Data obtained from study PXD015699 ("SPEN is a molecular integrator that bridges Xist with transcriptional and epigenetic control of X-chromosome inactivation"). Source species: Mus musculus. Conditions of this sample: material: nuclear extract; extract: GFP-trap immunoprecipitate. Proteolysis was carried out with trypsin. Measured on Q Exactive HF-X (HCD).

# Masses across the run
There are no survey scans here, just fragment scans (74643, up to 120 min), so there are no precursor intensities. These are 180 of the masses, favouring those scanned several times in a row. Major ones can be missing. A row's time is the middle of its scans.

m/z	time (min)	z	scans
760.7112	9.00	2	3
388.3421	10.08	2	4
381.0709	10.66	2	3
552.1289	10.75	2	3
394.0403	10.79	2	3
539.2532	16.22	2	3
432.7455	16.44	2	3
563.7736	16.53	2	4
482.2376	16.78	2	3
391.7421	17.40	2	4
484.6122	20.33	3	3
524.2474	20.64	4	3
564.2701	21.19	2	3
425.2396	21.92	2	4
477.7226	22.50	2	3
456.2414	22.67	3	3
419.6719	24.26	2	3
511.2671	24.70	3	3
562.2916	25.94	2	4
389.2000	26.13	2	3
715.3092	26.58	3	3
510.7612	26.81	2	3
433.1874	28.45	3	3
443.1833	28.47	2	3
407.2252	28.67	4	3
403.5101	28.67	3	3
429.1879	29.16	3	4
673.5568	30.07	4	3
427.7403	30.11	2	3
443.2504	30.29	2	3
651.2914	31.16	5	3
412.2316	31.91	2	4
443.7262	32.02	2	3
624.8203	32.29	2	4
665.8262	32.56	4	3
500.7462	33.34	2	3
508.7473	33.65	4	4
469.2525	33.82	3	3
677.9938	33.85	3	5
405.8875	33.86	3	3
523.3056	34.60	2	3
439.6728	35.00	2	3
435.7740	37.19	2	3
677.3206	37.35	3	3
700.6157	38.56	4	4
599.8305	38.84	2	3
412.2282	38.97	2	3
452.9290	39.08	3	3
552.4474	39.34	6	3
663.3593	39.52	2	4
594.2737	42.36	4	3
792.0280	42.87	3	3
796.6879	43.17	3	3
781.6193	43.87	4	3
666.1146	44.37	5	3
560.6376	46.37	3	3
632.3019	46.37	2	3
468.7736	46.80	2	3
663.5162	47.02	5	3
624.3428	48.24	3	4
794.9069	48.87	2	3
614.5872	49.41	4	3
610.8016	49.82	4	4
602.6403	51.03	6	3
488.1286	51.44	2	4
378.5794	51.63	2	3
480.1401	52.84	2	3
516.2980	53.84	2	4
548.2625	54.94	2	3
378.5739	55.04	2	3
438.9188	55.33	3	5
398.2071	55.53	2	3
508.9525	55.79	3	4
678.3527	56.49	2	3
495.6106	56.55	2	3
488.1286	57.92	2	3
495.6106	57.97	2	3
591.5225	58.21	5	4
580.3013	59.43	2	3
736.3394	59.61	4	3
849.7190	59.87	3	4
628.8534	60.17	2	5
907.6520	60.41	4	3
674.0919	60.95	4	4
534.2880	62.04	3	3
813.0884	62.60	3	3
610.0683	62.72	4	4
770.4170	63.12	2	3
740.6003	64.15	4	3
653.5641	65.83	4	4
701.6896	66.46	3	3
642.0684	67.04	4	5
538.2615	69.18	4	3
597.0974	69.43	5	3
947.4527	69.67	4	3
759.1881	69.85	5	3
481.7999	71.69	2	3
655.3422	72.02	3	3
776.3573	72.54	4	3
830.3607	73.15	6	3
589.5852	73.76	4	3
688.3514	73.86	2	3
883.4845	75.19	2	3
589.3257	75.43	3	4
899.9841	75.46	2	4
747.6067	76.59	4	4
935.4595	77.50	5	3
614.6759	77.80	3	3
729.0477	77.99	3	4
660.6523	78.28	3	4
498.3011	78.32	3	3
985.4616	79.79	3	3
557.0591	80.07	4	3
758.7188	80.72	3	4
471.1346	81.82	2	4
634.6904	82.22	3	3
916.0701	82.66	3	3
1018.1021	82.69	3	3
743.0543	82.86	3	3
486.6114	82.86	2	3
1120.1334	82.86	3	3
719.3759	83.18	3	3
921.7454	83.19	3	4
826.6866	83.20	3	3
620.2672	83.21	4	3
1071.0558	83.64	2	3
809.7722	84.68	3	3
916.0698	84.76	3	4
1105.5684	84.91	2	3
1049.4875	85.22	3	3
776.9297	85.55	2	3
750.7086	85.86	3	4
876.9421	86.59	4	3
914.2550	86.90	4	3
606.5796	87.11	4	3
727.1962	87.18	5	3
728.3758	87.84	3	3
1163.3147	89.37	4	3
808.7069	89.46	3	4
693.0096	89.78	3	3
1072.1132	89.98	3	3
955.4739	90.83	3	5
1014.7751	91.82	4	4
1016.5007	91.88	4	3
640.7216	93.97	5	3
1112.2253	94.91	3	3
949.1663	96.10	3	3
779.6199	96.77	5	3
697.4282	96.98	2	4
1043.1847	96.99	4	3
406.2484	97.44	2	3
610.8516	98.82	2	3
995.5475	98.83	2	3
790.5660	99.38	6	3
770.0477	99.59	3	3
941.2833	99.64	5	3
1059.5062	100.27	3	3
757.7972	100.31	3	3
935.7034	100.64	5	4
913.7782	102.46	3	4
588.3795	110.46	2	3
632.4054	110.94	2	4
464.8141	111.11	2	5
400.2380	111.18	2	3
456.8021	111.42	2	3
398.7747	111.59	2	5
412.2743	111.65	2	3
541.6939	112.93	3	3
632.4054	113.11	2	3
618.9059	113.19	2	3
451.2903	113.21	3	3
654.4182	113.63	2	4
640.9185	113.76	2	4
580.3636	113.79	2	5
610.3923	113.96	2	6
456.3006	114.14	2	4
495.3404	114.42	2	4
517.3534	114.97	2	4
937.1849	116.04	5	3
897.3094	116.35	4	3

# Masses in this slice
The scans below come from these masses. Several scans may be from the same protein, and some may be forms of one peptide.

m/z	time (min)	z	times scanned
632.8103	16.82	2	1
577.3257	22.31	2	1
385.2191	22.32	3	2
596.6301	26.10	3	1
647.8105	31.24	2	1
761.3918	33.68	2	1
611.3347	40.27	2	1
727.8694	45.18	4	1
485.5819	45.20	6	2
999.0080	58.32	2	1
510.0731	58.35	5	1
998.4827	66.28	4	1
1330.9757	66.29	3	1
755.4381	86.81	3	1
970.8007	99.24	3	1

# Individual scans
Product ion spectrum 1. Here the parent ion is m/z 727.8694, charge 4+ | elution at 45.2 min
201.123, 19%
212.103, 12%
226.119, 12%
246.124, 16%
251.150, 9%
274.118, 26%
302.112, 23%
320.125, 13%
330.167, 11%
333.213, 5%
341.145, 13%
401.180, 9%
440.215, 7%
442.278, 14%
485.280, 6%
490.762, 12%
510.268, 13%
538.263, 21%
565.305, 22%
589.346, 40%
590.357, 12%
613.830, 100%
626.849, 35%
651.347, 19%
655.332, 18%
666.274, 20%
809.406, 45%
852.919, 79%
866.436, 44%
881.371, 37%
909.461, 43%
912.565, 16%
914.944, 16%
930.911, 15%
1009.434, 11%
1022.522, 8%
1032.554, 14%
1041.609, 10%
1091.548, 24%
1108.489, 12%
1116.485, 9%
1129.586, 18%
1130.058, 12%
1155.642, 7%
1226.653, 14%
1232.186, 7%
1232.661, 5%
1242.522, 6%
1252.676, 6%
Interpreted peaks:
ion	m/z
y4	442.278
y5 +F	589.346
y15++	852.919
y16++ +L	909.461
b2 +SL	201.123
b3 +E	330.167
b5 +AH	538.263
b6 +L	651.347
b9 +SAG	866.436
b11 +PQ	1091.548
a5	510.268
int AGP	226.119
Candidates:
#1 SLEAHLSAGPQLSNGHRPNTHDFPLGR (prob. 90%)
Source protein: Krueppel-like factor 4 (Klf4, Q60793)

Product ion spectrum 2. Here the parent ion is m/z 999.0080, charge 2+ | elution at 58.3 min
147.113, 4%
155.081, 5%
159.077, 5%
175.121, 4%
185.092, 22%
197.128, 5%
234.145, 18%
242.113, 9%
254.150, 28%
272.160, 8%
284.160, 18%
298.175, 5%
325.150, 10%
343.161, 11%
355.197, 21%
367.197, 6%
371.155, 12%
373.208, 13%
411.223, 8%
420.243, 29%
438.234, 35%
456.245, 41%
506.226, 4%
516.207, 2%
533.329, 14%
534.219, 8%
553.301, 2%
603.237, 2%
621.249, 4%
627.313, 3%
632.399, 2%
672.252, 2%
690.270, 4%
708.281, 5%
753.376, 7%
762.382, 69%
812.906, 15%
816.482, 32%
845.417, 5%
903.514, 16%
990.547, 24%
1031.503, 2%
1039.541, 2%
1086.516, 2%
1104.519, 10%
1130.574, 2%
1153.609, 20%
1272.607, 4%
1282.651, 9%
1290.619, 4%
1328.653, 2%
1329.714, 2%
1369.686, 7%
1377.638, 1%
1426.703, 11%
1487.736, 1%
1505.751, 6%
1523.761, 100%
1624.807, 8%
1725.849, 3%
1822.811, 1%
Interpreted peaks:
ion	m/z
y1 +K	147.113
y2 +S	234.145
y4 +SV	420.243
y5 +I	533.329
y6 +V	632.399
y8 +PS	816.482
y9 +S	903.514
y10 +S	990.547
y11 +Y	1153.609
y12 +E	1282.651
y13 +S	1369.686
y14 +G	1426.703
y15 +P	1523.761
y15++	762.382
y16 +T	1624.807
y16++	812.906
y17 +T	1725.849
b2 +AS	159.077
b3 +L	272.160
b4 +T	373.208
y15-H2O	1505.751
y15-H2O++	753.376
b3-H2O	254.150
b4-H2O	355.197
b5-H2O	456.245
b6-H2O	553.301
int PG	155.081
int SP	185.092
int PGS	242.113
int PSV	284.160
int TPGS	343.161
int PGSE	371.155
int PGSEY	534.219
int PGSEYS	621.249
Candidates:
#1 ASLTTPGSEYSSPSVISVSK (prob. 99%)
Source protein: Krueppel-like factor 4 (Klf4, Q60793)

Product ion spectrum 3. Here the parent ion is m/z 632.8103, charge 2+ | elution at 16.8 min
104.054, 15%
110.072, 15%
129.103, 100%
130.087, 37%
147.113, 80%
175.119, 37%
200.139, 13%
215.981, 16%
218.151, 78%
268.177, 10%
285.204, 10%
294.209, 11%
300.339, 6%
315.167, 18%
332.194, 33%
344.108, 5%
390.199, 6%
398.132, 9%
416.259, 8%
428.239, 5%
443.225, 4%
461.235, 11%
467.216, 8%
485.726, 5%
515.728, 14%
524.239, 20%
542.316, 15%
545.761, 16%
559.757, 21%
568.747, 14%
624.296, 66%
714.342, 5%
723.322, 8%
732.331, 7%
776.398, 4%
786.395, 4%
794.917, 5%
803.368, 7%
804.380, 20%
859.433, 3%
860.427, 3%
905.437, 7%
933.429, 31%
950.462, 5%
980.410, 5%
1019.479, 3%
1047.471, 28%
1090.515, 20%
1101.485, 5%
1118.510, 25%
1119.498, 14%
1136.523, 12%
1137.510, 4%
Interpreted peaks:
ion	m/z
y1 +K	147.113
y2 +A	218.151
y3 +N	332.194
y4 +E	461.235
y6 +MM	723.322
y8 +QE	980.410
y9 +R	1136.523
b2 +KR	285.204
b6	804.380
b7 +E	933.429
b7++	467.216
b8 +N	1047.471
b8++	524.239
b9 +A	1118.510
b9++	559.757
y1-H2O	129.103
y1-NH3	130.087
y2-H2O	200.139
y3-NH3	315.167
y4-H2O	443.225
y9-NH3	1119.498
b2-NH3	268.177
b8-NH3++	515.728
b9-NH3	1101.485
a7	905.437
a8	1019.479
a9	1090.515
p-NH3++	624.296
imm(M)	104.054
Candidates:
#1 KRQEMMENAK (prob. 99%)
Source protein: Pre-mRNA-splicing factor CWC25 homolog (Cwc25, Q9DBF7)

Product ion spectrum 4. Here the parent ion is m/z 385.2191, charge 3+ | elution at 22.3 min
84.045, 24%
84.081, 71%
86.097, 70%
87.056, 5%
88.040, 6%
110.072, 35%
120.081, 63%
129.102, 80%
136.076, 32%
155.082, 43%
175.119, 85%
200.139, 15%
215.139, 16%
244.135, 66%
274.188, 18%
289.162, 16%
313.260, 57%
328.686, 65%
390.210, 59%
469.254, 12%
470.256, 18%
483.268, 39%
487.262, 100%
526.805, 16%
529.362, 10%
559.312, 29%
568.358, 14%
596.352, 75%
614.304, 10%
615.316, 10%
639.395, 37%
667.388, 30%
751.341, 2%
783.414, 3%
Interpreted peaks:
ion	m/z
y1 +R	175.119
y2 +N	289.162
y3 +T	390.210
y4 +P	487.262
y4++	244.135
y6 +GA	615.316
y8 +PA	783.414
y9++ +R	470.256
y10++ +L	526.805
b2 +TL	215.139
b6	596.352
b7 +A	667.388
y4-H2O	469.254
a6	568.358
a7	639.395
imm(L/I)	86.097
imm(N)	87.056
Candidates:
#1 TLRPAGAPTNR (prob. 99%)
Source protein: Krueppel-like factor 4 (Klf4, Q60793)

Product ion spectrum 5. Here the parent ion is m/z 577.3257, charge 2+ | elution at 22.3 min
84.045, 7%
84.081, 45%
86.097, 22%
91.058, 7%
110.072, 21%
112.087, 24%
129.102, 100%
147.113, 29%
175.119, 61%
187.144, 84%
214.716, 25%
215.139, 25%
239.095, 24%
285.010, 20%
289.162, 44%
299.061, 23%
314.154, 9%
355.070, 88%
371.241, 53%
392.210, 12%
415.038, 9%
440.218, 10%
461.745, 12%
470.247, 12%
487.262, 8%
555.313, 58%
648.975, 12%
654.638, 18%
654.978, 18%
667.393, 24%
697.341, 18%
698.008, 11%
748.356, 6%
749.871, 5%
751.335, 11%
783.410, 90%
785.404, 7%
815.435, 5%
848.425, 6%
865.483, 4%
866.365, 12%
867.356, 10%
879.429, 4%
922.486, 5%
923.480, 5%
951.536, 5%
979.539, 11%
Same neutral mass as scan 4, at another charge and at about the same time. Recurring here: that scan's b2, b7, y1, y2, y4 and y8.
Interpreted peaks:
ion	m/z
y1 +R	175.119
y2 +N	289.162
y4 +PT	487.262
y8	783.410
y8++	392.210
b2 +TL	215.139
b3 +R	371.241
b7	667.393
b9 +PT	865.483
b10 +N	979.539
y9-NH3	922.486
y9-NH3++	461.745
a2	187.144
a10	951.536
imm(L/I)	86.097
imm(R-NH3)	112.087
Candidates:
#1 TLRPAGAPTNR (prob. 99%)
Source protein: Krueppel-like factor 4 (Klf4, Q60793)

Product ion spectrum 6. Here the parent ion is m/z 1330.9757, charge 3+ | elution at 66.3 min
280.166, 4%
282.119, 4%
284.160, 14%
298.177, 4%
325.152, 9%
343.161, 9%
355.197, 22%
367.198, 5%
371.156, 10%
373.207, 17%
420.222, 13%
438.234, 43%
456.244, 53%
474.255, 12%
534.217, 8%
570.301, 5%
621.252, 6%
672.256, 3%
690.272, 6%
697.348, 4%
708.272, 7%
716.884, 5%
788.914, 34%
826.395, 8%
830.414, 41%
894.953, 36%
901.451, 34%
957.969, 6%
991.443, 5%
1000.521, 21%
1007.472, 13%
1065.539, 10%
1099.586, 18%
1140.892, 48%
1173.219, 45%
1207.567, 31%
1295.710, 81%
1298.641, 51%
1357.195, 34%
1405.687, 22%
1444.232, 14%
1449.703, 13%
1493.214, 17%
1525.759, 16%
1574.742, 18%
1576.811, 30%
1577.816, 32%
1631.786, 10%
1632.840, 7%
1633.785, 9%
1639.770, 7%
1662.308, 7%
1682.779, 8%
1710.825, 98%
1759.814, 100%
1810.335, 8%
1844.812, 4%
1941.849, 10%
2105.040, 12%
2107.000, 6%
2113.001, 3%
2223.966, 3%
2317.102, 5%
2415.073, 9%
Interpreted peaks:
ion	m/z
y6	570.301
y8 +PY	830.414
y9 +A	901.451
y10 +V	1000.521
y11 +V	1099.586
y13 +PV	1295.710
y14++ +H	716.884
y16 +GS	1576.811
y16++	788.914
y18++ +PD	894.953
y24++	1207.567
y28++	1405.687
y34++	1710.825
b4	373.207
b5 +T	474.255
b10	1007.472
b24	2415.073
y20-H3PO4++	957.969
y22-H3PO4++	1065.539
b4-H2O	355.197
b5-H2O	456.244
b8-H2O	697.348
b9-H2O	826.395
b22-H3PO4	2105.040
b24-H3PO4	2317.102
b34-H3PO4++	1662.308
int GSH	282.119
int PSV	284.160
int TPGS	343.161
int PGSE	371.156
int PGSEY	534.217
int PGSEYS	621.252
y16 iso1	1577.816
Candidates:
#1 ASLTTPGSEYSSPSVISVSKGS(ph)PDGSHPVVVAPYSGGPPR (prob. 85%)
Source protein: Krueppel-like factor 4 (Klf4, Q60793)

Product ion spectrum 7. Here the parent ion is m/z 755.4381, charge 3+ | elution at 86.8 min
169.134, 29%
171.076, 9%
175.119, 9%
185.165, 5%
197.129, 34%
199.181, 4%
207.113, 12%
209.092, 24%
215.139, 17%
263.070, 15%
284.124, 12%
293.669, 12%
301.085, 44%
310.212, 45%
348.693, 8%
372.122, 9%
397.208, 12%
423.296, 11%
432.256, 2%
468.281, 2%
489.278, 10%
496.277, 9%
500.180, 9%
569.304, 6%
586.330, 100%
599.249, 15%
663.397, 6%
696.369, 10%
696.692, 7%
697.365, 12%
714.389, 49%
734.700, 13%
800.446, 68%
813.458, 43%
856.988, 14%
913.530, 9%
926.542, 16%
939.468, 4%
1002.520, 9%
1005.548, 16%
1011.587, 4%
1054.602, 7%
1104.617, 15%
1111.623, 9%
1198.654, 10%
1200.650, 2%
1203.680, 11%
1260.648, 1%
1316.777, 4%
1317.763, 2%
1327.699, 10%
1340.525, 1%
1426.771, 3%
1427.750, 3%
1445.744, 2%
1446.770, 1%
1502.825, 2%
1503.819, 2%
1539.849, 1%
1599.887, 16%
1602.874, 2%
Interpreted peaks:
ion	m/z
y5	663.397
y8 +NEV	1005.548
y9 +V	1104.617
y10 +V	1203.680
y11 +I	1316.777
y14 +PGE	1599.887
y14++	800.446
y15++ +L	856.988
y16++ +L	913.530
y18++ +PV	1011.587
a2	215.139
int PGE	284.124
int PVL	310.212
int LPGE	397.208
int PVLL	423.296
int PGEIV	496.277
Candidates:
#1 LEPVLLPGEIVVNEVNFVRK (prob. 99%)
Source protein: Myotubularin-related protein 10 (Mtmr10, Q7TPM9)

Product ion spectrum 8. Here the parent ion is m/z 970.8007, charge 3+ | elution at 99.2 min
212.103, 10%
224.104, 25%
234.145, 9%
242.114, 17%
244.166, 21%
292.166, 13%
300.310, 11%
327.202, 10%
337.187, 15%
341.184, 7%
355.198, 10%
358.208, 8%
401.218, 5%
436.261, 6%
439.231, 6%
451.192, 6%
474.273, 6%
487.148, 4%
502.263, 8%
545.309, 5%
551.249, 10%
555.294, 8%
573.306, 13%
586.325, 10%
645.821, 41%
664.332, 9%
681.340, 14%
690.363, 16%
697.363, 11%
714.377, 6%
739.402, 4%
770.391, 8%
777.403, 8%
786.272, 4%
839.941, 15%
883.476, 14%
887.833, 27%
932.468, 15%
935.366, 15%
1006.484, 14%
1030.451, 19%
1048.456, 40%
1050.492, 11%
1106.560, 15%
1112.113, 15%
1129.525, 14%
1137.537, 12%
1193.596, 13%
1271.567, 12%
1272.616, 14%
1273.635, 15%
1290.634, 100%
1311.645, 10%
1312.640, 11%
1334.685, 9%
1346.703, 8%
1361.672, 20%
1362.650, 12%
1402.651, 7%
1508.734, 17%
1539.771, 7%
Interpreted peaks:
ion	m/z
y2 +SK	234.145
y5 +DMA	551.249
y6 +L	664.332
y11	1106.560
y13 +PS	1290.634
y13++	645.821
y14 +A	1361.672
y14++	681.340
y15 +F	1508.734
b11	1048.456
b15	1402.651
y13-H2O	1272.616
b11-H2O	1030.451
b14-H2O	1271.567
int PGS-H2O	224.104
int PGS	242.114
int LPGS	355.198
int PGSIF	502.263
int PGSIFA	573.306
Candidates:
#1 EAGCSSETGLLPGSIFAPSGANSLLDMASK (prob. 90%)
Source protein: Pre-mRNA-splicing factor CWC25 homolog (Cwc25, Q9DBF7)

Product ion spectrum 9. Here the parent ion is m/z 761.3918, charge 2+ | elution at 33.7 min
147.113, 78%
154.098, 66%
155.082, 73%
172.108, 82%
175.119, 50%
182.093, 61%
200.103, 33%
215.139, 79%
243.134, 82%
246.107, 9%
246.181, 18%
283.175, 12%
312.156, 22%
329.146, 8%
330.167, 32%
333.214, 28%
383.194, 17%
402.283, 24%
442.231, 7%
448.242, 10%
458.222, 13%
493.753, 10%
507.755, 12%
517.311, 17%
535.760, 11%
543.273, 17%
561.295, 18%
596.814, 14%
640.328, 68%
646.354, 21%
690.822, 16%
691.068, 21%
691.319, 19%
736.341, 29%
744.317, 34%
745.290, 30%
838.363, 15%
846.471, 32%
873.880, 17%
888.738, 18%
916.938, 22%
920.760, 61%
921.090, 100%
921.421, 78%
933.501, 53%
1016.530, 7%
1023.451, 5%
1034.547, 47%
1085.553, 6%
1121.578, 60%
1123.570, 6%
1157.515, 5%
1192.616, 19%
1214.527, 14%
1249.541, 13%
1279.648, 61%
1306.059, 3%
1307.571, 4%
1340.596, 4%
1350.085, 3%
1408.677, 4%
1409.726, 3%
Interpreted peaks:
ion	m/z
y1 +K	147.113
y2 +V	246.181
y3 +R	402.283
y4 +D	517.311
y5 +E	646.354
y7 +SL	846.471
y8 +S	933.501
y9 +T	1034.547
y10 +S	1121.578
y10++	561.295
y11 +A	1192.616
y11++	596.814
y12 +S	1279.648
y12++	640.328
b2 +LE	243.134
b3 +S	330.167
y9-H2O	1016.530
b3-H2O	312.156
b4-H2O	383.194
a2	215.139
int SAS	246.107
Candidates:
#1 LESASTSSLEDRVK (prob. 99%)
Source protein: Pre-mRNA-splicing factor CWC25 homolog (Cwc25, Q9DBF7)

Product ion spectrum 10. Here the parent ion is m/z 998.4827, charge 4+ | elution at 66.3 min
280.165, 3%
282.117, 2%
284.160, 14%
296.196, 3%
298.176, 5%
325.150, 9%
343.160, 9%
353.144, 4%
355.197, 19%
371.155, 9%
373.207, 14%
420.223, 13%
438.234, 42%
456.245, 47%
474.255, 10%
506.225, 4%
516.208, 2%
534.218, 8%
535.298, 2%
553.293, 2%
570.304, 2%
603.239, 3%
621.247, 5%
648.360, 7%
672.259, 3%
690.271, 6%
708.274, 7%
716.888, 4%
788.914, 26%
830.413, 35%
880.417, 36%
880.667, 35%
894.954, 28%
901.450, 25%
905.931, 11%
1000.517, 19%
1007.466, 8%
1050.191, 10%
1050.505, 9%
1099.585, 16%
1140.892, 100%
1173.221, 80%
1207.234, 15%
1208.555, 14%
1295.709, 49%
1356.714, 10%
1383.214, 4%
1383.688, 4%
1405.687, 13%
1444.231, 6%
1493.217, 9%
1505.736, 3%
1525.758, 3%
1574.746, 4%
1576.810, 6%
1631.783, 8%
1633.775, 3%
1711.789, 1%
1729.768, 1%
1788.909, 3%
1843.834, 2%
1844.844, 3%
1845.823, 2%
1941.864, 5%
Interpreted peaks:
ion	m/z
y6	570.304
y8 +PY	830.413
y9 +A	901.450
y10 +V	1000.517
y11 +V	1099.585
y13 +PV	1295.709
y13++	648.360
y14++ +H	716.888
y16 +GS	1576.810
y16++	788.914
y18 +PD	1788.909
y18++	894.954
y28++	1405.687
y35+++	1173.221
b4	373.207
b5 +T	474.255
b10	1007.466
y28-H3PO4++	1356.714
b4-H2O	355.197
b5-H2O	456.245
b6-H2O	553.293
int GSH	282.117
int PSV	284.160
int PVV	296.196
int TPGS	343.160
int PGSE	371.155
int PGSEY	534.218
int PGSEYS	621.247
Candidates:
#1 ASLTTPGSEYSSPSVISVSKGS(ph)PDGSHPVVVAPYSGGPPR (prob. 25%)
#2 ASLTTPGSEYSSPS(ph)VISVSKGSPDGSHPVVVAPYSGGPPR (prob. 20%)
#3 ASLTTPGSEYSSPSVIS(ph)VSKGSPDGSHPVVVAPYSGGPPR (prob. 15%)
#4 ASLTTPGSEYSS(ph)PSVISVSKGSPDGSHPVVVAPYSGGPPR (prob. 10%)
Source protein: Krueppel-like factor 4 (Klf4, Q60793), if the peptide is right

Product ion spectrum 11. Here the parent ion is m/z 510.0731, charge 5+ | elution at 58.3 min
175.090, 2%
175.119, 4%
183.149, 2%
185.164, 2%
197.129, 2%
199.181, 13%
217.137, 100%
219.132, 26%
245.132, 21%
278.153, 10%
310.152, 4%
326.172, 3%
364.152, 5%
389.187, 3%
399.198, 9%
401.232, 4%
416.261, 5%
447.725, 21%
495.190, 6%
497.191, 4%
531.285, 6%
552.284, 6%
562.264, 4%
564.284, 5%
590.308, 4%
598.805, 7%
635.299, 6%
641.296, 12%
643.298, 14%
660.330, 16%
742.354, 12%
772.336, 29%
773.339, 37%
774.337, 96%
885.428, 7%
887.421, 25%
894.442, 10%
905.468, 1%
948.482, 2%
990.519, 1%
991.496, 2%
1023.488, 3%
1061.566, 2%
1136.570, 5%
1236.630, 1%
Interpreted peaks:
ion	m/z
y1 +R	175.119
y3 +LQ	416.261
y4 +D	531.285
y5 +E	660.330
y6++ +H	399.198
y7 +P	894.442
y7++	447.725
y8 +E	1023.488
y9 +L	1136.570
y15+++	590.308
y5-NH3	643.298
a2	199.181
Candidates:
#1 LLTAHELPLDAHVLEPHEDLQR (prob. 90%)
Source protein: Splicing factor Cactin (Cactin, Q9CS00)

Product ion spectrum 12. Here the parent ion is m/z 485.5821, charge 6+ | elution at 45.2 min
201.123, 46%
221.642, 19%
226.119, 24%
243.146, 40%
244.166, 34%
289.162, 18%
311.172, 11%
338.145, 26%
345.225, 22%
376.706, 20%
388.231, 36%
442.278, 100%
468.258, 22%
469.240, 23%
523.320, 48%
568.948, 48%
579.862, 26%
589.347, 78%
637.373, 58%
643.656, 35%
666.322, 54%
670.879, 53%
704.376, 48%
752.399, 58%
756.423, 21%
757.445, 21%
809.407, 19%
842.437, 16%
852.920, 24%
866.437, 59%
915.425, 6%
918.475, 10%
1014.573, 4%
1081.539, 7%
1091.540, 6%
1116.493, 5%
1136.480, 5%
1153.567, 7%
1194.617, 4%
The same neutral mass as scan 1, in a different charge state and at about the same time. Shared peaks include scan 1's b2, b9, b11, y4, y5 and y15++.
Interpreted peaks:
ion	m/z
y3 +LGR	345.225
y4 +P	442.278
y4++	221.642
y5 +F	589.347
y6 +D	704.376
y10	1153.567
y15++	852.920
y15+++	568.948
b2 +SL	201.123
b9	866.437
b11 +PQ	1091.540
int PQ	226.119
int EAH	338.145
Candidates:
#1 SLEAHLSAGPQLSNGHRPNTHDFPLGR (prob. 90%)
Source protein: Krueppel-like factor 4 (Klf4, Q60793)

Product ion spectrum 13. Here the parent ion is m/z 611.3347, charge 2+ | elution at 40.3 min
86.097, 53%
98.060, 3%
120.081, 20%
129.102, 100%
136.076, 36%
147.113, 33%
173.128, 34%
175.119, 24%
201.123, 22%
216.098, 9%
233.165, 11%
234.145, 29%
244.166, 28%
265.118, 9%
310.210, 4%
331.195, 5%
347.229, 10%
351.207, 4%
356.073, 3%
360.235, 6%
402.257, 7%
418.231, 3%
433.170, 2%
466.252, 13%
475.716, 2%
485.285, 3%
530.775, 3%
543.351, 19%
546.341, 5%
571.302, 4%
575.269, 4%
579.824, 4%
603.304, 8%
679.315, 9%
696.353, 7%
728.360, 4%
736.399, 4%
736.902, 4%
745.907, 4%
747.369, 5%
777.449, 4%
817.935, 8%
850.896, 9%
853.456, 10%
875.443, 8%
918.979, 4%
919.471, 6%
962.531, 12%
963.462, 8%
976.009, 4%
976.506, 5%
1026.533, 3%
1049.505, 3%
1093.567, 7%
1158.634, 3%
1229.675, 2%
Interpreted peaks:
ion	m/z
y1 +K	147.113
y2 +S	234.145
y3 +L	347.229
y5 +PV	543.351
y7 +SF	777.449
y9 +AN	962.531
y10 +M	1093.567
b8	875.443
y1-H2O	129.102
int PVL	310.210
imm(L/I)	86.097
imm(F)	120.081
Candidates:
#1 KMANSFPVLSK (prob. 99%)
Source protein: Pre-mRNA-splicing factor CWC25 homolog (Cwc25, Q9DBF7)

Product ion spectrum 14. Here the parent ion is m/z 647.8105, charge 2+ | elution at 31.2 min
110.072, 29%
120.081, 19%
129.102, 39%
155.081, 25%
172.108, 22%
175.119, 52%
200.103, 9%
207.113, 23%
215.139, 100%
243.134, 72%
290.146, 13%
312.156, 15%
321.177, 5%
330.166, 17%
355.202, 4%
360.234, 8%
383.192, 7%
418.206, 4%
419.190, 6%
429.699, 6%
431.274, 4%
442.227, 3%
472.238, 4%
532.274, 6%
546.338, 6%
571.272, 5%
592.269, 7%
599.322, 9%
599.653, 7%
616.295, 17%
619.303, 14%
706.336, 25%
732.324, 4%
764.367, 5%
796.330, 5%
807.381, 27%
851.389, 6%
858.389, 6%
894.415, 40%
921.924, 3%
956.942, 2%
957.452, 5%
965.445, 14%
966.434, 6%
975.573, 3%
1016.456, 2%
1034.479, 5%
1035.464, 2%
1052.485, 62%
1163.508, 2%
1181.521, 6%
Against scan 9, the neutral mass is about 227.16 Da lighter. Recurring here: scan 9's b2 and b3. Moved by the same mass: scan 9's y3 to 175.119 (y1 here), y4 to 290.146 (y2 here), y5 to 419.190 (y3 here), y7 to 619.303 (y5 here), y8 to 706.336 (y6 here).
Interpreted peaks:
ion	m/z
y1 +R	175.119
y2 +D	290.146
y3 +E	419.190
y4 +L	532.274
y5 +S	619.303
y6 +S	706.336
y7 +T	807.381
y8 +S	894.415
y9 +A	965.445
y10 +S	1052.485
y11 +E	1181.521
b2 +LE	243.134
b3 +S	330.166
y10-H2O	1034.479
y10-NH3	1035.464
y11-H2O	1163.508
b3-H2O	312.156
b4-H2O	383.192
b6-H2O	571.272
a2	215.139
Candidates:
#1 LESASTSSLEDR (prob. 99%)
Source protein: Pre-mRNA-splicing factor CWC25 homolog (Cwc25, Q9DBF7)

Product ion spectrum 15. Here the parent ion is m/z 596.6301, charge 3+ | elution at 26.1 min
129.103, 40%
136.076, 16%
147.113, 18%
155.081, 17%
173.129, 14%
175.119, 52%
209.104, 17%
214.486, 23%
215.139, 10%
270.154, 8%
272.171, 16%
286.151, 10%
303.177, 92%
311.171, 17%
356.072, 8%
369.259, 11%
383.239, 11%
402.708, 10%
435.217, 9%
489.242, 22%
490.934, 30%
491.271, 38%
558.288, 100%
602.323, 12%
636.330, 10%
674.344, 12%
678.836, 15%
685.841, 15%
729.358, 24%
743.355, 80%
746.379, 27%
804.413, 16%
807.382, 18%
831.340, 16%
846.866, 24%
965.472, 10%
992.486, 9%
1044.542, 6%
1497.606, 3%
Interpreted peaks:
ion	m/z
y1 +R	175.119
y2 +Q	303.177
y4 +GE	489.242
y5 +L	602.323
y7 +GS	746.379
y10 +GLQ	1044.542
y13+++ +RNR	490.934
y15+++ +SD	558.288
b13++	678.836
b14++ +E	743.355
b15++ +Q	807.382
y2-NH3	286.151
y7-NH3	729.358
y13+++ iso1	491.271
Candidates:
#1 DSDRNRGLQGSLGEQR (prob. 90%)
Source protein: Pre-mRNA-splicing factor CWC25 homolog (Cwc25, Q9DBF7)

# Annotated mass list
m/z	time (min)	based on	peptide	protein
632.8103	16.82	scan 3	KRQEMMENAK	Cwc25
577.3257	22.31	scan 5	TLRPAGAPTNR	Klf4
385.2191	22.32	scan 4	TLRPAGAPTNR	Klf4
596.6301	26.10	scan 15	DSDRNRGLQGSLGEQR	Cwc25
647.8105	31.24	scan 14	LESASTSSLEDR	Cwc25
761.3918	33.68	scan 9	LESASTSSLEDRVK	Cwc25
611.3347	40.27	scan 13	KMANSFPVLSK	Cwc25
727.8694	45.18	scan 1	SLEAHLSAGPQLSNGHRPNTHDFPLGR	Klf4
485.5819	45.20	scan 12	SLEAHLSAGPQLSNGHRPNTHDFPLGR	Klf4
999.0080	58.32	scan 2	ASLTTPGSEYSSPSVISVSK	Klf4
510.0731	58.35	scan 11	LLTAHELPLDAHVLEPHEDLQR	Cactin
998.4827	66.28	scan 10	ASLTTPGSEYSSPSVISVSKGS(ph)PDGSHPVVVAPYSGGPPR (only a guess)	Klf4, if the peptide is right
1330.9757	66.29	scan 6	ASLTTPGSEYSSPSVISVSKGS(ph)PDGSHPVVVAPYSGGPPR	Klf4
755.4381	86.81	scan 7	LEPVLLPGEIVVNEVNFVRK	Mtmr10
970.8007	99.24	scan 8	EAGCSSETGLLPGSIFAPSGANSLLDMASK	Cwc25

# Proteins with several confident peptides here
- Scans 1, 2, 4, 5, 6 and 12: 4 peptides of Krueppel-like factor 4 (Klf4, Q60793). These scans cover residues 33-43, 230-269 and 287-313 of its 483 residues. Scan 10 may belong here too.
- Scans 3, 8, 9, 13, 14 and 15: 6 peptides of Pre-mRNA-splicing factor CWC25 homolog (Cwc25, Q9DBF7). These scans cover residues 104-133, 213-223, 233-248, 335-344 and 383-396 of its 416 residues.